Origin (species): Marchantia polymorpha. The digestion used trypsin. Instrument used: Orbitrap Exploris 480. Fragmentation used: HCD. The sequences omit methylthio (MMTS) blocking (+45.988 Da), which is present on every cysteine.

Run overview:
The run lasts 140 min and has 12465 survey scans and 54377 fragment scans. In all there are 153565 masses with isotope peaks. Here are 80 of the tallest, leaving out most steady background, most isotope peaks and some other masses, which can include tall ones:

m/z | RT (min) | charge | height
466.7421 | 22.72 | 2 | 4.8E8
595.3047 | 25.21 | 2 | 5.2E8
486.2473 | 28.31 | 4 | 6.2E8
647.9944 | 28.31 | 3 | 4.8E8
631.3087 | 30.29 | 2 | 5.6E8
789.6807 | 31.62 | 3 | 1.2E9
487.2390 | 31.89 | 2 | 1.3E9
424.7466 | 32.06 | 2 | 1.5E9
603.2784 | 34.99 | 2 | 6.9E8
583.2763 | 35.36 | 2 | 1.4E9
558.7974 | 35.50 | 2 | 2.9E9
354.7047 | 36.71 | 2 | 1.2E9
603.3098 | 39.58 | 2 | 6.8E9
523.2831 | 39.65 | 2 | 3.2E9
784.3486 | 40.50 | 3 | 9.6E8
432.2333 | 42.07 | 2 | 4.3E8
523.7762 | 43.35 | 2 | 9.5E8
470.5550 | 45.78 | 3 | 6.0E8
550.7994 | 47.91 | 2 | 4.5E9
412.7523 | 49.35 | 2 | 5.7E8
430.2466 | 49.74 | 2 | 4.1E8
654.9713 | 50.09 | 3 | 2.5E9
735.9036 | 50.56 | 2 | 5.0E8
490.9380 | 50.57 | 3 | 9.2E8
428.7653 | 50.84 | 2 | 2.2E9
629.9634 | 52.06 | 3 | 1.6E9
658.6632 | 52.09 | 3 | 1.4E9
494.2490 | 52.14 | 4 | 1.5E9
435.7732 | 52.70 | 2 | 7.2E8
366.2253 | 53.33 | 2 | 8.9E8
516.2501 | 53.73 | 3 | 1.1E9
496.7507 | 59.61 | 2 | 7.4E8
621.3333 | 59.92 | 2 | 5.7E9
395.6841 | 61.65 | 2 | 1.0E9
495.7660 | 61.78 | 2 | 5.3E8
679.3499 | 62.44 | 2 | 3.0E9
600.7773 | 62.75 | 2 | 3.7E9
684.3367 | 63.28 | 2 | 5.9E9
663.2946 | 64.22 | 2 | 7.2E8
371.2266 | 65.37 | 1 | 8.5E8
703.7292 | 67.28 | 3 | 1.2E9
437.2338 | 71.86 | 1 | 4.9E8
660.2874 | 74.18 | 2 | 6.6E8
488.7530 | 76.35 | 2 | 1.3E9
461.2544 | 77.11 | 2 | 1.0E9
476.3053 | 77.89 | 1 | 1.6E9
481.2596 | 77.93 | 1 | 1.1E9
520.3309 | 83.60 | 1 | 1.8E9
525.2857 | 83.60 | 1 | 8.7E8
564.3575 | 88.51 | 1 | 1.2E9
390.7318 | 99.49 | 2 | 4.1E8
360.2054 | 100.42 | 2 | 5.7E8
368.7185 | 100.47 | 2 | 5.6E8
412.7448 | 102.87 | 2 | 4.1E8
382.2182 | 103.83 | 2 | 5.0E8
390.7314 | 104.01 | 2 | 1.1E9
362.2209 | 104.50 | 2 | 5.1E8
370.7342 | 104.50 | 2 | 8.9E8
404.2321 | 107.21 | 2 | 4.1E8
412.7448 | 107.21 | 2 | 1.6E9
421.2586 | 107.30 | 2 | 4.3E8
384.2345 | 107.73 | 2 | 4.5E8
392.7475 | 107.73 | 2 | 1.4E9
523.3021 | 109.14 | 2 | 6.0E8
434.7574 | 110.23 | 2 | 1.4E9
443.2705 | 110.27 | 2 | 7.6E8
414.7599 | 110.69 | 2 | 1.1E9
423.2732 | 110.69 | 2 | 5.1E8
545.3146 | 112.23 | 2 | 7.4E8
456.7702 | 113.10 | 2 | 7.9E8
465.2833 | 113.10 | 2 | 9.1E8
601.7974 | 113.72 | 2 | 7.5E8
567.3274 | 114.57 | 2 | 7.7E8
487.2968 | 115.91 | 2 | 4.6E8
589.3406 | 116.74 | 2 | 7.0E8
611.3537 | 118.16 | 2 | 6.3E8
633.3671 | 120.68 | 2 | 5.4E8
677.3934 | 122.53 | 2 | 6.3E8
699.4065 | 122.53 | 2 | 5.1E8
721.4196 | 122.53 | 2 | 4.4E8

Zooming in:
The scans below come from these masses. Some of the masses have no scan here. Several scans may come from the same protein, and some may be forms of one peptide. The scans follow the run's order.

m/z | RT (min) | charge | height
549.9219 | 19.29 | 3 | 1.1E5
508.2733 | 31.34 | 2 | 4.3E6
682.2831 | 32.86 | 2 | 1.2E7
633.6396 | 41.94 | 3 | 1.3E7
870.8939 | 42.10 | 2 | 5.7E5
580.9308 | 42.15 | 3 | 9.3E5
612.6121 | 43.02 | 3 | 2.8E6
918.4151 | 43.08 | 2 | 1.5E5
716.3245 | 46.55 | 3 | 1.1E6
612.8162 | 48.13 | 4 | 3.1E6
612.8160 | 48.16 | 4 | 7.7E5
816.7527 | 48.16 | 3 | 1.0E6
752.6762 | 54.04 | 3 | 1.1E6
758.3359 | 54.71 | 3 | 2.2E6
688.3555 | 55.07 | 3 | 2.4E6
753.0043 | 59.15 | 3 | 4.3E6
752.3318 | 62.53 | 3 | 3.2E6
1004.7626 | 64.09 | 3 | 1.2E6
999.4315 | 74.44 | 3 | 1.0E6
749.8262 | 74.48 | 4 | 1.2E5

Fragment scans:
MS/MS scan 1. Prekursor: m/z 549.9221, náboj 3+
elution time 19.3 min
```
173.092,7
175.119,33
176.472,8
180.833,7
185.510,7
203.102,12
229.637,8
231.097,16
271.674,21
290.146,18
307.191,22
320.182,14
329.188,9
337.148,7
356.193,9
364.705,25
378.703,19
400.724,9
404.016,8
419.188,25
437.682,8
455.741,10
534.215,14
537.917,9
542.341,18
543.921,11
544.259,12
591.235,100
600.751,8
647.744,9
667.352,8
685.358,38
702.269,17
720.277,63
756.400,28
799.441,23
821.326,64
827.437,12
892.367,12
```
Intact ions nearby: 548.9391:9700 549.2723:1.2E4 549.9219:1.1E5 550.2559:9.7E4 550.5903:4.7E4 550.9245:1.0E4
Match: RKEGVDAATEGDEDR
Match probability: 0.99
Alternative assignments: none in contention
Source protein: Uncharacterized protein (AXG93_4831s1400, A0A176W8N4)
Matched peaks:
```
173.092,7 = internal-AT
175.119,33 = y1
176.472,8 = n/a
180.833,7 = n/a
185.510,7 = n/a
203.102,12 = internal-TE-CO
229.637,8 = n/a
231.097,16 = internal-TE
271.674,21 = n/a
290.146,18 = y2
307.191,22 = n/a
320.182,14 = n/a
329.188,9 = n/a
337.148,7 = n/a
356.193,9 = n/a
364.705,25 = n/a
378.703,19 = b7^2
400.724,9 = n/a
404.016,8 = n/a
419.188,25 = y3
437.682,8 = y8-H2O^2
455.741,10 = b9-H2O^2
534.215,14 = y4
537.917,9 = n/a
542.341,18 = n/a
543.921,11 = precursor-H2O^3
544.259,12 = precursor-H2O^3+i
591.235,100 = y5
600.751,8 = n/a
647.744,9 = n/a
667.352,8 = b6-H2O
685.358,38 = b6
702.269,17 = y6-H2O
720.277,63 = y6
756.400,28 = b7
799.441,23 = a8
821.326,64 = y7
827.437,12 = b8
892.367,12 = y8
```

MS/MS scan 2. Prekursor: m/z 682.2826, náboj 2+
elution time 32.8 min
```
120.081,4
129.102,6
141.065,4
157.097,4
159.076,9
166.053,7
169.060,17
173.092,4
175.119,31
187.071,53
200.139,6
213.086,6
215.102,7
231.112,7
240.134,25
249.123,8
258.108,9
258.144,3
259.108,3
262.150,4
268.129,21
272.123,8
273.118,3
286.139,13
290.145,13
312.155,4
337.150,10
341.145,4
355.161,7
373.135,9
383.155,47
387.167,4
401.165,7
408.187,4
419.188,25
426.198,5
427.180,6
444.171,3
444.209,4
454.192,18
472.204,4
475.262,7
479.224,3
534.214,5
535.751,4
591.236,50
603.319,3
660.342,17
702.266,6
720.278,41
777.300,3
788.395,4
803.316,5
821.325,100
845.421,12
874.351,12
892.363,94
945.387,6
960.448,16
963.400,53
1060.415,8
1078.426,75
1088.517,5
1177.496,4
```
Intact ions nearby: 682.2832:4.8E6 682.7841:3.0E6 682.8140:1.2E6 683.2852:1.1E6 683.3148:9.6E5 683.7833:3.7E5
Against scan 1, the neutral mass is about 284.19 Da lighter. Shared peaks include that scan's y1, y2, y3, y4, y5, y6, y7 and y8. Shifted by that mass: that scan's b6 to 401.165 (b4 here), b7 to 472.204 (b5 here).
Match: EGVDAATEGDEDR
Match probability: 0.99
Alternative assignments: none in contention
Source protein: Uncharacterized protein (AXG93_4831s1400, A0A176W8N4)
Matched peaks:
```
120.081,4 = n/a
129.102,6 = internal-GV-CO
141.065,4 = n/a
157.097,4 = internal-GV
159.076,9 = a2
166.053,7 = n/a
169.060,17 = b2-H2O
173.092,4 = internal-AT
175.119,31 = y1
187.071,53 = b2
200.139,6 = n/a
213.086,6 = n/a
215.102,7 = internal-VD
231.112,7 = n/a
240.134,25 = n/a
249.123,8 = n/a
258.108,9 = internal-DAA
258.144,3 = a3
259.108,3 = n/a
262.150,4 = n/a
268.129,21 = b3-H2O
272.123,8 = internal-GVD
273.118,3 = y2-NH3
286.139,13 = b3
290.145,13 = y2
312.155,4 = n/a
337.150,10 = n/a
341.145,4 = n/a
355.161,7 = n/a
373.135,9 = n/a
383.155,47 = b4-H2O
387.167,4 = n/a
401.165,7 = b4
408.187,4 = n/a
419.188,25 = y3
426.198,5 = n/a
427.180,6 = n/a
444.171,3 = n/a
444.209,4 = a5
454.192,18 = b5-H2O
472.204,4 = b5
475.262,7 = n/a
479.224,3 = n/a
534.214,5 = y4
535.751,4 = n/a
591.236,50 = y5
603.319,3 = n/a
660.342,17 = n/a
702.266,6 = y6-H2O
720.278,41 = y6
777.300,3 = n/a
788.395,4 = n/a
803.316,5 = y7-H2O
821.325,100 = y7
845.421,12 = n/a
874.351,12 = y8-H2O
892.363,94 = y8
945.387,6 = n/a
960.448,16 = n/a
963.400,53 = y9
1060.415,8 = y10-H2O
1078.426,75 = y10
1088.517,5 = n/a
1177.496,4 = y11
```

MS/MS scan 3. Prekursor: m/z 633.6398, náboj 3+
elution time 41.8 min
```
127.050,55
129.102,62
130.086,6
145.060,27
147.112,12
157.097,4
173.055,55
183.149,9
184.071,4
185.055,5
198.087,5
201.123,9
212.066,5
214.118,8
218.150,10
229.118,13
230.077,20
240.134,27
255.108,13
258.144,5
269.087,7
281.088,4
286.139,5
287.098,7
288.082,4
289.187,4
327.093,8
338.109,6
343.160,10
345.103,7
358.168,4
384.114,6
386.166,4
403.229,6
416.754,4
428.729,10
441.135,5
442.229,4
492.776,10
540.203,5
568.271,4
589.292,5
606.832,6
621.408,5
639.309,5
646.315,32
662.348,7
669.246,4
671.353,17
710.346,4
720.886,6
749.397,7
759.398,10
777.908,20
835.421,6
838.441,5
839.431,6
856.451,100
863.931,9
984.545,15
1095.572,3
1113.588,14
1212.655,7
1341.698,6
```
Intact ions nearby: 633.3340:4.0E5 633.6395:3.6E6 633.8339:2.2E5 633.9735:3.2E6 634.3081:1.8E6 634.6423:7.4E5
Match: GDGDGGVEVEKPIGGENAAK
Match probability: 0.99
Alternative assignments: none in contention
Source protein: Uncharacterized protein (AXG93_4831s1400, A0A176W8N4)
Matched peaks:
```
127.050,55 = n/a
129.102,62 = y1-H2O
130.086,6 = y1-NH3
145.060,27 = a2
147.112,12 = y1
157.097,4 = internal-GV
173.055,55 = b2
183.149,9 = n/a
184.071,4 = n/a
185.055,5 = n/a
198.087,5 = n/a
201.123,9 = y2-NH3
212.066,5 = b3-H2O
214.118,8 = internal-GGV
218.150,10 = y2
229.118,13 = internal-VE
230.077,20 = b3
240.134,27 = internal-EK-H2O
255.108,13 = n/a
258.144,5 = internal-EK
269.087,7 = n/a
281.088,4 = n/a
286.139,5 = internal-GVE
287.098,7 = internal-GDGG
288.082,4 = internal-DGD
289.187,4 = y3
327.093,8 = b4-H2O
338.109,6 = n/a
343.160,10 = internal-GGVE
345.103,7 = b4
358.168,4 = n/a
384.114,6 = b5-H2O
386.166,4 = internal-ENAA
403.229,6 = y4
416.754,4 = n/a
428.729,10 = y9^2
441.135,5 = b6-H2O
442.229,4 = n/a
492.776,10 = y10^2
540.203,5 = b7-H2O
568.271,4 = internal-PIGGEN
589.292,5 = y6
606.832,6 = y12^2
621.408,5 = n/a
639.309,5 = n/a
646.315,32 = y7
662.348,7 = y13-H2O^2
669.246,4 = b8-H2O
671.353,17 = y13^2
710.346,4 = n/a
720.886,6 = y14^2
749.397,7 = y15^2
759.398,10 = y8
777.908,20 = y16^2
835.421,6 = y17^2
838.441,5 = y9-H2O
839.431,6 = y9-NH3
856.451,100 = y9
863.931,9 = y18^2
984.545,15 = y10
1095.572,3 = y11-H2O
1113.588,14 = y11
1212.655,7 = y12
1341.698,6 = y13
```

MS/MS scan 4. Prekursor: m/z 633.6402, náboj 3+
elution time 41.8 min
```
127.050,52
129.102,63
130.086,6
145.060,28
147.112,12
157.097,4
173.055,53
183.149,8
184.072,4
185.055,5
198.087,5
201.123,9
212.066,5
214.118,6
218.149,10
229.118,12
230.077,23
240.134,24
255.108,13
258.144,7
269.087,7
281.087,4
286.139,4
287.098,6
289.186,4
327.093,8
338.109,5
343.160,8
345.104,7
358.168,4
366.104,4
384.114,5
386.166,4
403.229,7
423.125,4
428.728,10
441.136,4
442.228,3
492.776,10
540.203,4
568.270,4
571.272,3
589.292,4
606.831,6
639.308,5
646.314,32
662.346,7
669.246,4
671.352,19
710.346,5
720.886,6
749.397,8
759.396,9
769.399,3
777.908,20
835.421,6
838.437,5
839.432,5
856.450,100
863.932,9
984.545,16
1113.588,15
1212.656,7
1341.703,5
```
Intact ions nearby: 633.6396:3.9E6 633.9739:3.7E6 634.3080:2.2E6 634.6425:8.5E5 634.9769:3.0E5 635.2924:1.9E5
The same precursor as scan 3 and at about the same time. Shared peaks include scan 3's y12^2, y13, y13^2, y14^2, y15^2, y16^2, y17^2 and y18^2.
Match: GDGDGGVEVEKPIGGENAAK
Match probability: 0.99
Alternative assignments: none in contention
Source protein: Uncharacterized protein (AXG93_4831s1400, A0A176W8N4)
Matched peaks:
```
127.050,52 = n/a
129.102,63 = y1-H2O
130.086,6 = y1-NH3
145.060,28 = a2
147.112,12 = y1
157.097,4 = internal-GV
173.055,53 = b2
183.149,8 = n/a
184.072,4 = n/a
185.055,5 = n/a
198.087,5 = n/a
201.123,9 = y2-NH3
212.066,5 = b3-H2O
214.118,6 = internal-GGV
218.149,10 = y2
229.118,12 = internal-VE
230.077,23 = b3
240.134,24 = internal-EK-H2O
255.108,13 = n/a
258.144,7 = internal-EK
269.087,7 = n/a
281.087,4 = n/a
286.139,4 = internal-GVE
287.098,6 = internal-GDGG
289.186,4 = y3
327.093,8 = b4-H2O
338.109,5 = n/a
343.160,8 = internal-GGVE
345.104,7 = b4
358.168,4 = n/a
366.104,4 = n/a
384.114,5 = b5-H2O
386.166,4 = internal-ENAA
403.229,7 = y4
423.125,4 = n/a
428.728,10 = y9^2
441.136,4 = b6-H2O
442.228,3 = n/a
492.776,10 = y10^2
540.203,4 = b7-H2O
568.270,4 = internal-PIGGEN
571.272,3 = n/a
589.292,4 = y6
606.831,6 = y12^2
639.308,5 = n/a
646.314,32 = y7
662.346,7 = y13-H2O^2
669.246,4 = b8-H2O
671.352,19 = y13^2
710.346,5 = n/a
720.886,6 = y14^2
749.397,8 = y15^2
759.396,9 = y8
769.399,3 = y16-NH3^2
777.908,20 = y16^2
835.421,6 = y17^2
838.437,5 = y9-H2O
839.432,5 = n/a
856.450,100 = y9
863.932,9 = y18^2
984.545,16 = y10
1113.588,15 = y11
1212.656,7 = y12
1341.703,5 = y13
```

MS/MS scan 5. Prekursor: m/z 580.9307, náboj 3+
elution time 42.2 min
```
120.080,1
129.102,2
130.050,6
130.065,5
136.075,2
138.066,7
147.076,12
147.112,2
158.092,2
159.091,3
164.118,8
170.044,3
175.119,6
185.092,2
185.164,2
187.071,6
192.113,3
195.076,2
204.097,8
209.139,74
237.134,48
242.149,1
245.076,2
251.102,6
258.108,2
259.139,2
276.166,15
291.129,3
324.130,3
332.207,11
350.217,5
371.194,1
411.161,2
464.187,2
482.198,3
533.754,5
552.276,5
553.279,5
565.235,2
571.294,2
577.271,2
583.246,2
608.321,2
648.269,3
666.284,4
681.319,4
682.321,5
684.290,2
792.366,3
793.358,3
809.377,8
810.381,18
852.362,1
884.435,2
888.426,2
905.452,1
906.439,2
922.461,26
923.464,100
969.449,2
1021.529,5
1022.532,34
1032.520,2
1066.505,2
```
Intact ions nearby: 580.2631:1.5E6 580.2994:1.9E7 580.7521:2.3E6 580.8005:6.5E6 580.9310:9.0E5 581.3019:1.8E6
Match: ETDELSPGEEYDTKK
Match probability: 0.90
Alternative assignments: none in contention
Source protein: Uncharacterized protein (AXG93_4831s1400, A0A176W8N4)
Matched peaks:
```
120.080,1 = n/a
129.102,2 = y1-H2O
130.050,6 = n/a
130.065,5 = n/a
136.075,2 = imm(Y)
138.066,7 = n/a
147.076,12 = n/a
147.112,2 = y1
158.092,2 = n/a
159.091,3 = n/a
164.118,8 = n/a
170.044,3 = n/a
175.119,6 = n/a
185.092,2 = n/a
185.164,2 = n/a
187.071,6 = n/a
192.113,3 = n/a
195.076,2 = n/a
204.097,8 = n/a
209.139,74 = n/a
237.134,48 = n/a
242.149,1 = n/a
245.076,2 = n/a
251.102,6 = n/a
258.108,2 = n/a
259.139,2 = n/a
276.166,15 = n/a
291.129,3 = n/a
324.130,3 = n/a
332.207,11 = n/a
350.217,5 = n/a
371.194,1 = n/a
411.161,2 = n/a
464.187,2 = n/a
482.198,3 = n/a
533.754,5 = y9^2
552.276,5 = n/a
553.279,5 = n/a
565.235,2 = n/a
571.294,2 = n/a
577.271,2 = y10^2
583.246,2 = n/a
608.321,2 = n/a
648.269,3 = n/a
666.284,4 = n/a
681.319,4 = n/a
682.321,5 = n/a
684.290,2 = n/a
792.366,3 = n/a
793.358,3 = n/a
809.377,8 = n/a
810.381,18 = n/a
852.362,1 = n/a
884.435,2 = n/a
888.426,2 = n/a
905.452,1 = n/a
906.439,2 = n/a
922.461,26 = n/a
923.464,100 = n/a
969.449,2 = y8
1021.529,5 = n/a
1022.532,34 = n/a
1032.520,2 = n/a
1066.505,2 = y9
```
Likely interfering peptide: HVIQEFETR (2+), giving y1 175.119, b2 237.134, y2 276.166, b3 350.217, y4 552.276, y5 681.319, y6 809.377, y7 922.461, y8 1021.529

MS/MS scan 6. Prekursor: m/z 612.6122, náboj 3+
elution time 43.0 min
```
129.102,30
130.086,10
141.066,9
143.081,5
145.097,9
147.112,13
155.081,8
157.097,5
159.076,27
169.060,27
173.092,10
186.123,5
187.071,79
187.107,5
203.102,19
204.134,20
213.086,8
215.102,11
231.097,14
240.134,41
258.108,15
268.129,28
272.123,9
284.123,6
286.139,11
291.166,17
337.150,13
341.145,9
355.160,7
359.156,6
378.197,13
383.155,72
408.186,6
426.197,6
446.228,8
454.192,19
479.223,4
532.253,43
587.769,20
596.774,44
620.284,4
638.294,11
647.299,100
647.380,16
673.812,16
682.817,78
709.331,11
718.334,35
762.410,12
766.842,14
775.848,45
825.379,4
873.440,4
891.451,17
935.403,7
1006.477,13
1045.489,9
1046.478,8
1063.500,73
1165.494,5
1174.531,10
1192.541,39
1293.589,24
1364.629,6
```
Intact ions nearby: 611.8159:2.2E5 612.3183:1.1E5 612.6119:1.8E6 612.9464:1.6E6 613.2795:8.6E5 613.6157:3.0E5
Compared with scan 2, the neutral mass is about 472.26 Da heavier. Recurring here: that scan's b2 and b3. Moved by the same mass: scan 2's y1 to 647.380 (y6 here), y2 to 762.410 (y7 here), y3 to 891.451 (y8 here), y4 to 1006.477 (y9 here), y5 to 1063.500 (y10 here).
Match: EGVDAATEGDEDRLSSGK
Match probability: 0.99
Alternative assignments: none in contention
Source protein: Uncharacterized protein (AXG93_4831s1400, A0A176W8N4)
Matched peaks:
```
129.102,30 = y1-H2O
130.086,10 = y1-NH3
141.066,9 = n/a
143.081,5 = internal-AA
145.097,9 = internal-AT-CO
147.112,13 = y1
155.081,8 = internal-AT-H2O
157.097,5 = internal-GV
159.076,27 = a2
169.060,27 = b2-H2O
173.092,10 = internal-AT
186.123,5 = y2-H2O
187.071,79 = b2
187.107,5 = y2-NH3
203.102,19 = internal-TE-CO
204.134,20 = y2
213.086,8 = internal-TE-H2O
215.102,11 = internal-VD
231.097,14 = internal-TE
240.134,41 = n/a
258.108,15 = internal-DAA
268.129,28 = b3-H2O
272.123,9 = internal-GVD
284.123,6 = n/a
286.139,11 = b3
291.166,17 = y3
337.150,13 = n/a
341.145,9 = n/a
355.160,7 = n/a
359.156,6 = internal-DAAT
378.197,13 = y4
383.155,72 = b4-H2O
408.186,6 = n/a
426.197,6 = n/a
446.228,8 = y8^2
454.192,19 = b5-H2O
479.223,4 = n/a
532.253,43 = y10^2
587.769,20 = y11-H2O^2
596.774,44 = y11^2
620.284,4 = n/a
638.294,11 = y12-H2O^2
647.299,100 = y12^2
647.380,16 = y6
673.812,16 = y13-H2O^2
682.817,78 = y13^2
709.331,11 = y14-H2O^2
718.334,35 = y14^2
762.410,12 = y7
766.842,14 = y15-H2O^2
775.848,45 = y15^2
825.379,4 = y16^2
873.440,4 = y8-H2O
891.451,17 = y8
935.403,7 = n/a
1006.477,13 = y9
1045.489,9 = y10-H2O
1046.478,8 = y10-NH3
1063.500,73 = y10
1165.494,5 = n/a
1174.531,10 = y11-H2O
1192.541,39 = y11
1293.589,24 = y12
1364.629,6 = y13
```

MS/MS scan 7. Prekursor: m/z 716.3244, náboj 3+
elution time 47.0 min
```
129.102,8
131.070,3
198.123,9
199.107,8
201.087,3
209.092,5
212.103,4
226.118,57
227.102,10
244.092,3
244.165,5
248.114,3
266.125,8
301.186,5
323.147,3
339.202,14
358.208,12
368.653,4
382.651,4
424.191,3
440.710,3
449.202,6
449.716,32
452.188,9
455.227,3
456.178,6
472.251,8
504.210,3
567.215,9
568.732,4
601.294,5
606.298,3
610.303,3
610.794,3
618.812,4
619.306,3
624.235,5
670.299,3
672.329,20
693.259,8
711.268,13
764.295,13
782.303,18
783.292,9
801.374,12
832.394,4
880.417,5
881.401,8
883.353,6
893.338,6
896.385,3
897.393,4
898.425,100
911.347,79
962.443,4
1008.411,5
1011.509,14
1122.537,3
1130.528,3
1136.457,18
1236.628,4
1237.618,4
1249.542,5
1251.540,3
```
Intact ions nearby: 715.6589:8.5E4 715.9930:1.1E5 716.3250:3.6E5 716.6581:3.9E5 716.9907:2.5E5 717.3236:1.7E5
Match: GAHGEN(+0.98)GSAEPQLPEAENGGPK
Match probability: 0.99
Alternative assignments: none in contention
Source protein: Uncharacterized protein (AXG93_4831s1400, A0A176W8N4)
Matched peaks:
```
129.102,8 = y1-H2O
131.070,3 = n/a
198.123,9 = internal-PQ-CO
199.107,8 = internal-EP-CO
201.087,3 = internal-AE
209.092,5 = internal-EP-H2O
212.103,4 = internal-GGP
226.118,57 = internal-PQ
227.102,10 = internal-EP
244.092,3 = internal-EN
244.165,5 = y2
248.114,3 = b3-H2O
266.125,8 = b3
301.186,5 = y3
323.147,3 = b4
339.202,14 = internal-PQL
358.208,12 = y4
368.653,4 = n/a
382.651,4 = b9-H2O^2
424.191,3 = a5
440.710,3 = y9-H2O^2
449.202,6 = n/a
449.716,32 = y9^2
452.188,9 = b5
455.227,3 = y5-NH3
456.178,6 = b10^2
472.251,8 = y5
504.210,3 = n/a
567.215,9 = b6
568.732,4 = b12^2
601.294,5 = y6
606.298,3 = n/a
610.303,3 = y12-NH3^2
610.794,3 = n/a
618.812,4 = y12^2
619.306,3 = n/a
624.235,5 = b7
670.299,3 = n/a
672.329,20 = y7
693.259,8 = b8-H2O
711.268,13 = b8
764.295,13 = b9-H2O
782.303,18 = b9
783.292,9 = n/a
801.374,12 = y8
832.394,4 = n/a
880.417,5 = y9-H2O
881.401,8 = y9-NH3
883.353,6 = a10
893.338,6 = b10-H2O
896.385,3 = n/a
897.393,4 = n/a
898.425,100 = y9
911.347,79 = b10
962.443,4 = n/a
1008.411,5 = n/a
1011.509,14 = y10
1122.537,3 = y11-NH3
1130.528,3 = n/a
1136.457,18 = b12
1236.628,4 = y12
1237.618,4 = n/a
1249.542,5 = b13
1251.540,3 = n/a
```

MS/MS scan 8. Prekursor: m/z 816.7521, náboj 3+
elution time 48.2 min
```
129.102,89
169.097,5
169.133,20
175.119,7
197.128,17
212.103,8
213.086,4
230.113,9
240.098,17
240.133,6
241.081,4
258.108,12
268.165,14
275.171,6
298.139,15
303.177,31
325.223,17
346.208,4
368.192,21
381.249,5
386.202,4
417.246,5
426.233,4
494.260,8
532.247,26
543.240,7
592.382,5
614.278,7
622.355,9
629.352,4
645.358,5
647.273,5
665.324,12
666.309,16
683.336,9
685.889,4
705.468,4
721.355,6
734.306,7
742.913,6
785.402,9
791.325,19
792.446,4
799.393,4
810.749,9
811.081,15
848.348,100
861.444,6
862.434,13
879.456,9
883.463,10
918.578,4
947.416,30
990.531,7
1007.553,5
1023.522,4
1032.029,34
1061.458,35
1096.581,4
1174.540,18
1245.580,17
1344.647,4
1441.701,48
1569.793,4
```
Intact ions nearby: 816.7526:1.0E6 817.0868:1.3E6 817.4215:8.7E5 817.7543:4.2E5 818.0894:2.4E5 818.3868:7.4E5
Match: QEKPAEPVKPVALNVGGSDGGDGAR
Match probability: 0.99
Alternative assignments: none in contention
Source protein: Uncharacterized protein (AXG93_4831s1400, A0A176W8N4)
Matched peaks:
```
129.102,89 = n/a
169.097,5 = internal-PA
169.133,20 = internal-PV-CO
175.119,7 = y1
197.128,17 = internal-PV
212.103,8 = n/a
213.086,4 = n/a
230.113,9 = a2
240.098,17 = b2-H2O
240.133,6 = n/a
241.081,4 = b2-NH3
258.108,12 = b2
268.165,14 = internal-PVA
275.171,6 = n/a
298.139,15 = internal-PAE
303.177,31 = y3
325.223,17 = internal-PVK
346.208,4 = n/a
368.192,21 = b3-H2O
381.249,5 = internal-PVAL
386.202,4 = b3
417.246,5 = n/a
426.233,4 = internal-EKPA
494.260,8 = internal-PAEPV
532.247,26 = y6
543.240,7 = n/a
592.382,5 = internal-PVKPVA
614.278,7 = n/a
622.355,9 = internal-PAEPVK
629.352,4 = n/a
645.358,5 = n/a
647.273,5 = y7
665.324,12 = b6-H2O
666.309,16 = b6-NH3
683.336,9 = b6
685.889,4 = b13-NH3^2
705.468,4 = n/a
721.355,6 = y16^2
734.306,7 = y8
742.913,6 = b14-NH3^2
785.402,9 = y17^2
791.325,19 = y9
792.446,4 = b15-NH3^2
799.393,4 = n/a
810.749,9 = precursor-H2O^3
811.081,15 = precursor-NH3^3
848.348,100 = y10
861.444,6 = b8-H2O
862.434,13 = b8-NH3
879.456,9 = b8
883.463,10 = y19^2
918.578,4 = n/a
947.416,30 = y11
990.531,7 = b9-NH3
1007.553,5 = b9
1023.522,4 = y22-NH3^2
1032.029,34 = y22^2
1061.458,35 = y12
1096.581,4 = n/a
1174.540,18 = y13
1245.580,17 = y14
1344.647,4 = y15
1441.701,48 = y16
1569.793,4 = y17
```

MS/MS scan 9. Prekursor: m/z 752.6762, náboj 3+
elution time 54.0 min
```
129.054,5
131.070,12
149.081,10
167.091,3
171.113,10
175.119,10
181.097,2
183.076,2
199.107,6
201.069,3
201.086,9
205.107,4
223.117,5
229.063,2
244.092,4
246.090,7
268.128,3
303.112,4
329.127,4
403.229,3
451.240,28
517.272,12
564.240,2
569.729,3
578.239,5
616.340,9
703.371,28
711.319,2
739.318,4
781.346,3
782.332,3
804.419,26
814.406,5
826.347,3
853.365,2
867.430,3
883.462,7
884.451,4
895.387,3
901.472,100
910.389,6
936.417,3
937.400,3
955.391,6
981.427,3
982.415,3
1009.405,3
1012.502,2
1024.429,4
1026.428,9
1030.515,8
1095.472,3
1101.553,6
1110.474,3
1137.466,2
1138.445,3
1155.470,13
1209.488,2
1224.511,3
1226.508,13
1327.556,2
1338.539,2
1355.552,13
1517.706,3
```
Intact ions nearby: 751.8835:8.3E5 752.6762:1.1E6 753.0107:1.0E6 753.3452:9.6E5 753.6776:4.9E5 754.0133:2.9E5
Match: MNGALDHSEAEAEPTSVNVER
Match probability: 0.99
Alternative assignments: none in contention
Source protein: Uncharacterized protein (AXG93_4831s1400, A0A176W8N4)
Matched peaks:
```
129.054,5 = n/a
131.070,12 = n/a
149.081,10 = n/a
167.091,3 = n/a
171.113,10 = internal-PT-CO
175.119,10 = y1
181.097,2 = internal-PT-H2O
183.076,2 = internal-EA-H2O
199.107,6 = internal-PT
201.069,3 = n/a
201.086,9 = internal-EA
205.107,4 = n/a
223.117,5 = n/a
229.063,2 = b2-NH3
244.092,4 = n/a
246.090,7 = b2
268.128,3 = n/a
303.112,4 = b3
329.127,4 = n/a
403.229,3 = y3
451.240,28 = y8^2
517.272,12 = y4
564.240,2 = n/a
569.729,3 = b11-NH3^2
578.239,5 = b11^2
616.340,9 = y5
703.371,28 = y6
711.319,2 = a7
739.318,4 = b7
781.346,3 = n/a
782.332,3 = n/a
804.419,26 = y7
814.406,5 = n/a
826.347,3 = b8
853.365,2 = n/a
867.430,3 = n/a
883.462,7 = y8-H2O
884.451,4 = y8-NH3
895.387,3 = n/a
901.472,100 = y8
910.389,6 = n/a
936.417,3 = n/a
937.400,3 = n/a
955.391,6 = b9
981.427,3 = n/a
982.415,3 = n/a
1009.405,3 = b10-NH3
1012.502,2 = y9-H2O
1024.429,4 = n/a
1026.428,9 = b10
1030.515,8 = y9
1095.472,3 = n/a
1101.553,6 = y10
1110.474,3 = n/a
1137.466,2 = b11-H2O
1138.445,3 = b11-NH3
1155.470,13 = b11
1209.488,2 = b12-NH3
1224.511,3 = n/a
1226.508,13 = b12
1327.556,2 = a13
1338.539,2 = n/a
1355.552,13 = b13
1517.706,3 = y14
```

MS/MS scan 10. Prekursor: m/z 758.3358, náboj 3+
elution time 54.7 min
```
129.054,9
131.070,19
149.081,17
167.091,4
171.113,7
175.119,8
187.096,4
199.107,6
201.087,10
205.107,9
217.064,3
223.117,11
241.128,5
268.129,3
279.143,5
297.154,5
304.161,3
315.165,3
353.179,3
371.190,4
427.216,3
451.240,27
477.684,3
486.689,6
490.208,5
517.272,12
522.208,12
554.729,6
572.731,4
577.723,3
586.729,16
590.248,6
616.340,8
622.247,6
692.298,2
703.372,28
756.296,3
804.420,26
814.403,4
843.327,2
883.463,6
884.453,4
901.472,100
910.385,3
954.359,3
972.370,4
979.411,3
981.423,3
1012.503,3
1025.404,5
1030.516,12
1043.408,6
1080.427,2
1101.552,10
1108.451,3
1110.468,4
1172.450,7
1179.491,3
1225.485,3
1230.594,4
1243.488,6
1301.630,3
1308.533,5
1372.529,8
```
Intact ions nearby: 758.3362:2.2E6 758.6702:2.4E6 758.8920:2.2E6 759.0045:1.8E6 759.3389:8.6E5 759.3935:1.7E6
Compared with scan 9, this peptide measures about 16.98 Da heavier. Recurring here: that scan's y4, y5, y6, y7, y8, y8^2, y9 and y10. Shifted by that mass: that scan's b7 to 756.296, b8 to 843.327, b9 to 972.370, b10 to 1043.408, b11 to 1172.450.
Match: M(+15.99)N(+0.98)GALDHSEAEAEPTSVNVER
Match probability: 0.85
Alternative assignments: MN(+0.98)GALDH(+15.99)SEAEAEPTSVNVER - 0.05
The doubt is over which residue is modified.
Source protein: Uncharacterized protein (AXG93_4831s1400, A0A176W8N4)
Matched peaks under the best match:
```
129.054,9 = n/a
131.070,19 = n/a
149.081,17 = n/a
167.091,4 = n/a
171.113,7 = internal-PT-CO
175.119,8 = y1
187.096,4 = n/a
199.107,6 = internal-PT
201.087,10 = internal-EA
205.107,9 = n/a
217.064,3 = n/a
223.117,11 = n/a
241.128,5 = n/a
268.129,3 = n/a
279.143,5 = n/a
297.154,5 = n/a
304.161,3 = y2
315.165,3 = n/a
353.179,3 = n/a
371.190,4 = n/a
427.216,3 = n/a
451.240,27 = y8^2
477.684,3 = b9-H2O^2
486.689,6 = b9^2
490.208,5 = n/a
517.272,12 = y4
522.208,12 = b10^2
554.729,6 = n/a
572.731,4 = n/a
577.723,3 = b11-H2O^2
586.729,16 = b11^2
590.248,6 = n/a
616.340,8 = y5
622.247,6 = b12^2
692.298,2 = b7-CH4SO
703.372,28 = y6
756.296,3 = b7
804.420,26 = y7
814.403,4 = n/a
843.327,2 = b8
883.463,6 = y8-H2O
884.453,4 = y8-NH3
901.472,100 = y8
910.385,3 = n/a
954.359,3 = b9-H2O
972.370,4 = b9
979.411,3 = b10-CH4SO
981.423,3 = n/a
1012.503,3 = y9-H2O
1025.404,5 = b10-H2O
1030.516,12 = y9
1043.408,6 = b10
1080.427,2 = n/a
1101.552,10 = y10
1108.451,3 = b11-CH4SO
1110.468,4 = n/a
1172.450,7 = b11
1179.491,3 = b12-CH4SO
1225.485,3 = b12-H2O
1230.594,4 = y11
1243.488,6 = b12
1301.630,3 = y12
1308.533,5 = b13-CH4SO
1372.529,8 = b13
```

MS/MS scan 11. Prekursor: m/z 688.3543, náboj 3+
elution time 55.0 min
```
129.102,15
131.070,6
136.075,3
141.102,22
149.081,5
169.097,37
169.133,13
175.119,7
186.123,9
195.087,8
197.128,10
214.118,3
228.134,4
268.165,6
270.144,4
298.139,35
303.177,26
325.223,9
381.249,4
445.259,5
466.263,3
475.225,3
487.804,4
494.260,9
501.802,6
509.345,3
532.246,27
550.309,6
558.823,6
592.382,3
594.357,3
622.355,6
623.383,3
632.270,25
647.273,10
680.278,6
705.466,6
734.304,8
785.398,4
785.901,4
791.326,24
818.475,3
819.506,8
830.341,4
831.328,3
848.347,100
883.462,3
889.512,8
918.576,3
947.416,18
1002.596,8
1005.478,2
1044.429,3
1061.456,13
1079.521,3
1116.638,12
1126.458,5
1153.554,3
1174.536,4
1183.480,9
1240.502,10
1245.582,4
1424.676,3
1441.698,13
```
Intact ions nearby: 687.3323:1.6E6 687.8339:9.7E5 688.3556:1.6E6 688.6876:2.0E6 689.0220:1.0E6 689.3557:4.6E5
Compared with scan 8, the neutral mass is about 385.19 Da lighter. Shared peaks include scan 8's y10, y11, y12, y13, y14, y16, y17^2 and y19^2. Shifted by that mass: that scan's b6 to 298.139 (b3 here), b8 to 494.260 (b5 here), b9 to 622.355 (b6 here).
Match: PAEPVKPVALNVGGSDGGDGAR
Match probability: 0.99
Alternative assignments: none in contention
Source protein: Uncharacterized protein (AXG93_4831s1400, A0A176W8N4)
Matched peaks:
```
129.102,15 = n/a
131.070,6 = n/a
136.075,3 = n/a
141.102,22 = a2
149.081,5 = n/a
169.097,37 = b2
169.133,13 = internal-PV-CO
175.119,7 = y1
186.123,9 = internal-NV-CO
195.087,8 = n/a
197.128,10 = internal-PV
214.118,3 = internal-NV
228.134,4 = internal-LN
268.165,6 = internal-PVA
270.144,4 = a3
298.139,35 = b3
303.177,26 = y3
325.223,9 = internal-PVK
381.249,4 = internal-PVAL
445.259,5 = b9^2
466.263,3 = a5
475.225,3 = y5
487.804,4 = n/a
494.260,9 = b5
501.802,6 = b10^2
509.345,3 = n/a
532.246,27 = y6
550.309,6 = b11-NH3^2
558.823,6 = b11^2
592.382,3 = internal-PVKPVA
594.357,3 = a6
622.355,6 = b6
623.383,3 = n/a
632.270,25 = n/a
647.273,10 = y7
680.278,6 = n/a
705.466,6 = n/a
734.304,8 = y8
785.398,4 = y17^2
785.901,4 = y17^2+i
791.326,24 = y9
818.475,3 = b8
819.506,8 = n/a
830.341,4 = y10-H2O
831.328,3 = y10-NH3
848.347,100 = y10
883.462,3 = y19^2
889.512,8 = b9
918.576,3 = n/a
947.416,18 = y11
1002.596,8 = b10
1005.478,2 = n/a
1044.429,3 = y12-NH3
1061.456,13 = y12
1079.521,3 = n/a
1116.638,12 = b11
1126.458,5 = n/a
1153.554,3 = n/a
1174.536,4 = y13
1183.480,9 = n/a
1240.502,10 = n/a
1245.582,4 = y14
1424.676,3 = y16-NH3
1441.698,13 = y16
```

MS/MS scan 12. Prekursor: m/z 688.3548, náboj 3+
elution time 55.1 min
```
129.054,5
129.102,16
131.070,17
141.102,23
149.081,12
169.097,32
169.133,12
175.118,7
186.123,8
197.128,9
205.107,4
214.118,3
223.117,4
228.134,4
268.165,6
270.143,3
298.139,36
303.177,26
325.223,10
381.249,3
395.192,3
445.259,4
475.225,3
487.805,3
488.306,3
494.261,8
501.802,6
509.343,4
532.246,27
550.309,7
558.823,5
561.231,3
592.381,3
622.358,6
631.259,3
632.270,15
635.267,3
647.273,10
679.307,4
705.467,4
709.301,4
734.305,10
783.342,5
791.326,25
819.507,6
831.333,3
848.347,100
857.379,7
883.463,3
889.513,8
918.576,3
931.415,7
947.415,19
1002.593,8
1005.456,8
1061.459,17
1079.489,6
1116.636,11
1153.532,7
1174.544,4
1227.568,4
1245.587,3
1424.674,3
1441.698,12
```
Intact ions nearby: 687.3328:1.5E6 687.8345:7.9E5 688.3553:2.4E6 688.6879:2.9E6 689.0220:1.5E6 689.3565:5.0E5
The same precursor as scan 11 and at about the same time. The peaks in common include that scan's y9, y10, y11, y12, y13, y14, y16 and y19^2.
Match: PAEPVKPVALNVGGSDGGDGAR
Match probability: 0.99
Alternative assignments: none in contention
Source protein: Uncharacterized protein (AXG93_4831s1400, A0A176W8N4)
Matched peaks:
```
129.054,5 = n/a
129.102,16 = n/a
131.070,17 = n/a
141.102,23 = a2
149.081,12 = n/a
169.097,32 = b2
169.133,12 = internal-PV-CO
175.118,7 = y1
186.123,8 = internal-NV-CO
197.128,9 = internal-PV
205.107,4 = n/a
214.118,3 = internal-NV
223.117,4 = n/a
228.134,4 = internal-LN
268.165,6 = internal-PVA
270.143,3 = a3
298.139,36 = b3
303.177,26 = y3
325.223,10 = internal-PVK
381.249,3 = internal-PVAL
395.192,3 = b4
445.259,4 = b9^2
475.225,3 = y5
487.805,3 = n/a
488.306,3 = n/a
494.261,8 = b5
501.802,6 = b10^2
509.343,4 = n/a
532.246,27 = y6
550.309,7 = b11-NH3^2
558.823,5 = b11^2
561.231,3 = n/a
592.381,3 = internal-PVKPVA
622.358,6 = b6
631.259,3 = n/a
632.270,15 = n/a
635.267,3 = n/a
647.273,10 = y7
679.307,4 = n/a
705.467,4 = n/a
709.301,4 = n/a
734.305,10 = y8
783.342,5 = n/a
791.326,25 = y9
819.507,6 = n/a
831.333,3 = n/a
848.347,100 = y10
857.379,7 = n/a
883.463,3 = y19^2
889.513,8 = b9
918.576,3 = n/a
931.415,7 = n/a
947.415,19 = y11
1002.593,8 = b10
1005.456,8 = n/a
1061.459,17 = y12
1079.489,6 = n/a
1116.636,11 = b11
1153.532,7 = n/a
1174.544,4 = y13
1227.568,4 = y14-H2O
1245.587,3 = y14
1424.674,3 = y16-NH3
1441.698,12 = y16
```

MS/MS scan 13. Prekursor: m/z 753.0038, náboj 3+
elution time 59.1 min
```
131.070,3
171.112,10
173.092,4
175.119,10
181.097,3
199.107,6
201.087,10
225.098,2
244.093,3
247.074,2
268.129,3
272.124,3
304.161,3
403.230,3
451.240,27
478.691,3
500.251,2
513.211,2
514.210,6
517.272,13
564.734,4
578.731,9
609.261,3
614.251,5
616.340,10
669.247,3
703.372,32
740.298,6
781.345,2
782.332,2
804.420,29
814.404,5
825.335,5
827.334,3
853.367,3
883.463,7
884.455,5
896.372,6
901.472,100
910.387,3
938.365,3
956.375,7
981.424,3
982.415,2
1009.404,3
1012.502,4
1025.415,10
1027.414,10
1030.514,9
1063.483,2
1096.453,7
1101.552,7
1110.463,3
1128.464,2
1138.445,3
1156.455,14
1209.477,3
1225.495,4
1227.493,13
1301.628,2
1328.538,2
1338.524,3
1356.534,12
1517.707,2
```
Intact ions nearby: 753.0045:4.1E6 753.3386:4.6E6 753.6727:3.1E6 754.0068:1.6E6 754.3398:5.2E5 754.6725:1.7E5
Relative to scan 9, the neutral mass is about 0.98 Da heavier. Shared peaks include that scan's y5, y6, y7, y8, y8^2, y9, y10 and y14. Moved by the same mass: that scan's b2 to 247.074, b7 to 740.298, b8 to 827.334, b9 to 956.375, b10 to 1027.414.
Match: MN(+0.98)GALDHSEAEAEPTSVNVER
Match probability: 0.98
Alternative assignments: none in contention
Source protein: Uncharacterized protein (AXG93_4831s1400, A0A176W8N4)
Matched peaks:
```
131.070,3 = n/a
171.112,10 = internal-PT-CO
173.092,4 = internal-EA-CO
175.119,10 = y1
181.097,3 = internal-PT-H2O
199.107,6 = internal-PT
201.087,10 = internal-EA
225.098,2 = internal-HS
244.093,3 = internal-N(+0.98)GA
247.074,2 = b2
268.129,3 = n/a
272.124,3 = internal-AEA
304.161,3 = y2
403.230,3 = y3
451.240,27 = y8^2
478.691,3 = b9^2
500.251,2 = n/a
513.211,2 = n/a
514.210,6 = b10^2
517.272,13 = y4
564.734,4 = n/a
578.731,9 = b11^2
609.261,3 = n/a
614.251,5 = b12^2
616.340,10 = y5
669.247,3 = n/a
703.372,32 = y6
740.298,6 = b7
781.345,2 = n/a
782.332,2 = n/a
804.420,29 = y7
814.404,5 = n/a
825.335,5 = n/a
827.334,3 = b8
853.367,3 = n/a
883.463,7 = y8-H2O
884.455,5 = n/a
896.372,6 = n/a
901.472,100 = y8
910.387,3 = n/a
938.365,3 = b9-H2O
956.375,7 = b9
981.424,3 = n/a
982.415,2 = n/a
1009.404,3 = b10-H2O
1012.502,4 = y9-H2O
1025.415,10 = n/a
1027.414,10 = b10
1030.514,9 = y9
1063.483,2 = y20^2
1096.453,7 = n/a
1101.552,7 = y10
1110.463,3 = n/a
1128.464,2 = a11
1138.445,3 = b11-H2O
1156.455,14 = b11
1209.477,3 = b12-H2O
1225.495,4 = n/a
1227.493,13 = b12
1301.628,2 = y12
1328.538,2 = a13
1338.524,3 = b13-H2O
1356.534,12 = b13
1517.707,2 = y14
```

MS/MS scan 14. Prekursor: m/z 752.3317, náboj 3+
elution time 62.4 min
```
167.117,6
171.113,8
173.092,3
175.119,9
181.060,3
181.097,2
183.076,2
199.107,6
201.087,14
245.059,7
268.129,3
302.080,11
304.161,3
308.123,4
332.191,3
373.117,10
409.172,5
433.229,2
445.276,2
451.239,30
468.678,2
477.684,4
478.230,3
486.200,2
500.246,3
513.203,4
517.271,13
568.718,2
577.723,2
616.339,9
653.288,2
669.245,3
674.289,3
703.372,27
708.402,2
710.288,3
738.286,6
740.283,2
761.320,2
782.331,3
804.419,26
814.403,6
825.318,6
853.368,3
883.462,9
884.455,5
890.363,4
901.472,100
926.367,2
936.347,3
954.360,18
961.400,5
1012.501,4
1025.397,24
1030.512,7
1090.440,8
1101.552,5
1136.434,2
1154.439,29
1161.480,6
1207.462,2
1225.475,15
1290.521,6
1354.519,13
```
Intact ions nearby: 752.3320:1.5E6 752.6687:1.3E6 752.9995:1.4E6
Relative to scan 9, the neutral mass is about 1.03 Da lighter. Recurring here: that scan's y4, y5, y6, y7, y8, y8^2, y9 and y10. Moved by the same mass: scan 9's b2 to 245.059, b3 to 302.080, b7 to 738.286, b8 to 825.318, b9 to 954.360.
Match: M(+15.99)N(-17.03)GALDHSEAEAEPTSVNVER
Match probability: 0.75
Alternative assignments: something unlisted - 0.25
Source protein: Uncharacterized protein (AXG93_4831s1400, A0A176W8N4), if the peptide is right
Matched peaks:
```
167.117,6 = n/a
171.113,8 = internal-PT-CO
173.092,3 = internal-EA-CO
175.119,9 = y1
181.060,3 = b2-CH4SO
181.097,2 = internal-PT-H2O
183.076,2 = internal-EA-H2O
199.107,6 = internal-PT
201.087,14 = internal-EA
245.059,7 = b2
268.129,3 = n/a
302.080,11 = b3
304.161,3 = y2
308.123,4 = n/a
332.191,3 = n/a
373.117,10 = b4
409.172,5 = n/a
433.229,2 = n/a
445.276,2 = n/a
451.239,30 = y8^2
468.678,2 = b9-H2O^2
477.684,4 = b9^2
478.230,3 = n/a
486.200,2 = b5
500.246,3 = y4-NH3
513.203,4 = b10^2
517.271,13 = y4
568.718,2 = b11-H2O^2
577.723,2 = b11^2
616.339,9 = y5
653.288,2 = n/a
669.245,3 = b13-NH3^2
674.289,3 = b7-CH4SO
703.372,27 = y6
708.402,2 = n/a
710.288,3 = a7
738.286,6 = b7
740.283,2 = n/a
761.320,2 = b8-CH4SO
782.331,3 = n/a
804.419,26 = y7
814.403,6 = n/a
825.318,6 = b8
853.368,3 = n/a
883.462,9 = y8-H2O
884.455,5 = n/a
890.363,4 = b9-CH4SO
901.472,100 = y8
926.367,2 = a9
936.347,3 = b9-H2O
954.360,18 = b9
961.400,5 = b10-CH4SO
1012.501,4 = y9-H2O
1025.397,24 = b10
1030.512,7 = y9
1090.440,8 = b11-CH4SO
1101.552,5 = y10
1136.434,2 = b11-H2O
1154.439,29 = b11
1161.480,6 = b12-CH4SO
1207.462,2 = b12-H2O
1225.475,15 = b12
1290.521,6 = b13-CH4SO
1354.519,13 = b13
```

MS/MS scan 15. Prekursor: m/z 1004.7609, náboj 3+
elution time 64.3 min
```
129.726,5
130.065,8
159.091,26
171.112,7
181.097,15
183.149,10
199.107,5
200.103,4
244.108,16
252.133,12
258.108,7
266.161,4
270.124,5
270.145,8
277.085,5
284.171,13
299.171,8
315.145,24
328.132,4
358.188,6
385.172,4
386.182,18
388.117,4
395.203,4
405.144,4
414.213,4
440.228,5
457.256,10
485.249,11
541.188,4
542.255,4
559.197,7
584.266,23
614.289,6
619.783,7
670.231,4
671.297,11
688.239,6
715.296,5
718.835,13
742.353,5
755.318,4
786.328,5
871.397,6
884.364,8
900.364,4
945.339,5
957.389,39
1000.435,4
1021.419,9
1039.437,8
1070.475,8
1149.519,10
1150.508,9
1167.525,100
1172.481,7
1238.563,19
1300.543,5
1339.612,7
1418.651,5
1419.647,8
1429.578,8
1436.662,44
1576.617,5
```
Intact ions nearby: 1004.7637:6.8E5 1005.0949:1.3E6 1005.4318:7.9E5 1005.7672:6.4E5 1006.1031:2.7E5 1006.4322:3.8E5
Match: WGAAVEQEEGDQEM(+15.99)PTAPIGNDEEEHK
Match probability: 0.98
Alternative assignments: none in contention
Source protein: Uncharacterized protein (AXG93_4831s1400, A0A176W8N4)
Matched peaks:
```
129.726,5 = n/a
130.065,8 = n/a
159.091,26 = imm(W)
171.112,7 = internal-AV
181.097,15 = internal-PT-H2O
183.149,10 = n/a
199.107,5 = internal-PT
200.103,4 = internal-GAA
244.108,16 = b2
252.133,12 = internal-PTA-H2O
258.108,7 = internal-EQ
266.161,4 = y2-H2O
270.124,5 = n/a
270.145,8 = internal-PTA
277.085,5 = internal-EM(+15.99)
284.171,13 = y2
299.171,8 = internal-GAAV
315.145,24 = b3
328.132,4 = n/a
358.188,6 = a4
385.172,4 = n/a
386.182,18 = b4
388.117,4 = n/a
395.203,4 = y3-H2O
405.144,4 = internal-QEM(+15.99)
414.213,4 = n/a
440.228,5 = n/a
457.256,10 = a5
485.249,11 = b5
541.188,4 = n/a
542.255,4 = y4
559.197,7 = n/a
584.266,23 = y10^2
614.289,6 = b6
619.783,7 = y11^2
670.231,4 = n/a
671.297,11 = y5
688.239,6 = n/a
715.296,5 = n/a
718.835,13 = y13^2
742.353,5 = b7
755.318,4 = n/a
786.328,5 = y6
871.397,6 = b8
884.364,8 = n/a
900.364,4 = y7
945.339,5 = n/a
957.389,39 = y8
1000.435,4 = b9
1021.419,9 = n/a
1039.437,8 = b10-H2O
1070.475,8 = y9
1149.519,10 = y10-H2O
1150.508,9 = y10-NH3
1167.525,100 = y10
1172.481,7 = b11
1238.563,19 = y11
1300.543,5 = b12
1339.612,7 = y12
1418.651,5 = y13-H2O
1419.647,8 = y13-NH3
1429.578,8 = b13
1436.662,44 = y13
1576.617,5 = b14
```

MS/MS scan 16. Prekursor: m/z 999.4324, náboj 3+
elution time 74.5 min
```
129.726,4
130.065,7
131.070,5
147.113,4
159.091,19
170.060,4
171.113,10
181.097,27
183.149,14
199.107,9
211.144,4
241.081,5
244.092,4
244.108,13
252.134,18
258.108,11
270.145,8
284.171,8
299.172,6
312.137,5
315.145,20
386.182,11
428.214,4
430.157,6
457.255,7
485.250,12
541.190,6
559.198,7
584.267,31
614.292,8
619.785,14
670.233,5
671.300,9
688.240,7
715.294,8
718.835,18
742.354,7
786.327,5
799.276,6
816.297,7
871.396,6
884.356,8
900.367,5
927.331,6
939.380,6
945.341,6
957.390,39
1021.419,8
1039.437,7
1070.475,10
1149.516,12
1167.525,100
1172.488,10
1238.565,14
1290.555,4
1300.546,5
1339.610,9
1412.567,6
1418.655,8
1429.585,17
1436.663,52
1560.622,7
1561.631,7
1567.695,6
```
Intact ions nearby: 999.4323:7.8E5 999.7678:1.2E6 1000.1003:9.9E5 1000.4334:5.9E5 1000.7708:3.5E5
Relative to scan 15, the neutral mass is about 15.99 Da lighter. Recurring here: scan 15's y9, y10, y10^2, y11, y11^2, y12, y13 and y13^2. Moved by the same mass: scan 15's b14 to 1560.622.
Match: WGAAVEQEEGDQEMPTAPIGNDEEEHK
Match probability: 0.99
Alternative assignments: none in contention
Source protein: Uncharacterized protein (AXG93_4831s1400, A0A176W8N4)
Matched peaks:
```
129.726,4 = n/a
130.065,7 = n/a
131.070,5 = n/a
147.113,4 = y1
159.091,19 = imm(W)
170.060,4 = n/a
171.113,10 = internal-AV
181.097,27 = internal-PT-H2O
183.149,14 = internal-PI-CO
199.107,9 = internal-PT
211.144,4 = internal-PI
241.081,5 = n/a
244.092,4 = internal-DQ
244.108,13 = b2
252.134,18 = internal-PTA-H2O
258.108,11 = internal-EQ
270.145,8 = internal-PTA
284.171,8 = y2
299.172,6 = internal-GAAV
312.137,5 = n/a
315.145,20 = b3
386.182,11 = b4
428.214,4 = internal-AVEQ
430.157,6 = internal-EGDQ
457.255,7 = a5
485.250,12 = b5
541.190,6 = n/a
559.198,7 = n/a
584.267,31 = y10^2
614.292,8 = b6
619.785,14 = y11^2
670.233,5 = n/a
671.300,9 = y5
688.240,7 = n/a
715.294,8 = n/a
718.835,18 = y13^2
742.354,7 = b7
786.327,5 = y6
799.276,6 = n/a
816.297,7 = n/a
871.396,6 = b8
884.356,8 = n/a
900.367,5 = y7
927.331,6 = n/a
939.380,6 = y8-H2O
945.341,6 = n/a
957.390,39 = y8
1021.419,8 = n/a
1039.437,7 = b10-H2O
1070.475,10 = y9
1149.516,12 = y10-H2O
1167.525,100 = y10
1172.488,10 = b11
1238.565,14 = y11
1290.555,4 = n/a
1300.546,5 = b12
1339.610,9 = y12
1412.567,6 = b13-NH3
1418.655,8 = y13-H2O
1429.585,17 = b13
1436.663,52 = y13
1560.622,7 = b14
1561.631,7 = b14+i
1567.695,6 = y14
```

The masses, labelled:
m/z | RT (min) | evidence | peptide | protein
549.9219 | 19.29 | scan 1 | RKEGVDAATEGDEDR | Uncharacterized protein (A0A176W8N4)
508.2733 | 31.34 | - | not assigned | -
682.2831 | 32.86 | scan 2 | EGVDAATEGDEDR | Uncharacterized protein (A0A176W8N4)
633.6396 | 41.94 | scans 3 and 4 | GDGDGGVEVEKPIGGENAAK | Uncharacterized protein (A0A176W8N4)
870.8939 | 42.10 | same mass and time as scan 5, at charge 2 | ETDELSPGEEYDTKK | Uncharacterized protein (A0A176W8N4)
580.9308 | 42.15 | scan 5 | ETDELSPGEEYDTKK | Uncharacterized protein (A0A176W8N4)
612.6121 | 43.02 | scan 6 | EGVDAATEGDEDRLSSGK | Uncharacterized protein (A0A176W8N4)
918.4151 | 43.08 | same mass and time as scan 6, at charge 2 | EGVDAATEGDEDRLSSGK | Uncharacterized protein (A0A176W8N4)
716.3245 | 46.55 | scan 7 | GAHGEN(+0.98)GSAEPQLPEAENGGPK | Uncharacterized protein (A0A176W8N4)
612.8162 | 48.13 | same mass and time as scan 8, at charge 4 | QEKPAEPVKPVALNVGGSDGGDGAR | Uncharacterized protein (A0A176W8N4)
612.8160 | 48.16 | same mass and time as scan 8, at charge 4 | QEKPAEPVKPVALNVGGSDGGDGAR | Uncharacterized protein (A0A176W8N4)
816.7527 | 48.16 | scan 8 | QEKPAEPVKPVALNVGGSDGGDGAR | Uncharacterized protein (A0A176W8N4)
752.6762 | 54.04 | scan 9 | MNGALDHSEAEAEPTSVNVER | Uncharacterized protein (A0A176W8N4)
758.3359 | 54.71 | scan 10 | M(+15.99)N(+0.98)GALDHSEAEAEPTSVNVER (site uncertain) | Uncharacterized protein (A0A176W8N4)
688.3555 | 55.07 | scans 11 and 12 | PAEPVKPVALNVGGSDGGDGAR | Uncharacterized protein (A0A176W8N4)
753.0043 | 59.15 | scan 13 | MN(+0.98)GALDHSEAEAEPTSVNVER | Uncharacterized protein (A0A176W8N4)
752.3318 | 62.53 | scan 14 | M(+15.99)N(-17.03)GALDHSEAEAEPTSVNVER (uncertain) | Uncharacterized protein (A0A176W8N4), if the peptide is right
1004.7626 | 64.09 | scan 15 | WGAAVEQEEGDQEM(+15.99)PTAPIGNDEEEHK | Uncharacterized protein (A0A176W8N4)
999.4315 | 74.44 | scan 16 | WGAAVEQEEGDQEMPTAPIGNDEEEHK | Uncharacterized protein (A0A176W8N4)
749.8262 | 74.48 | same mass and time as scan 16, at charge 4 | WGAAVEQEEGDQEMPTAPIGNDEEEHK | Uncharacterized protein (A0A176W8N4)

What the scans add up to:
- Scans 1, 2, 3, 4, 5, 6, 7, 8, 9, 10, 11, 12, 13, 15 and 16: 10 peptides of Uncharacterized protein (AXG93_4831s1400, A0A176W8N4). These scans cover residues 52-76, 90-109, 120-182, 198-224 and 231-245 of its 477 residues. Scan 14 may belong here too.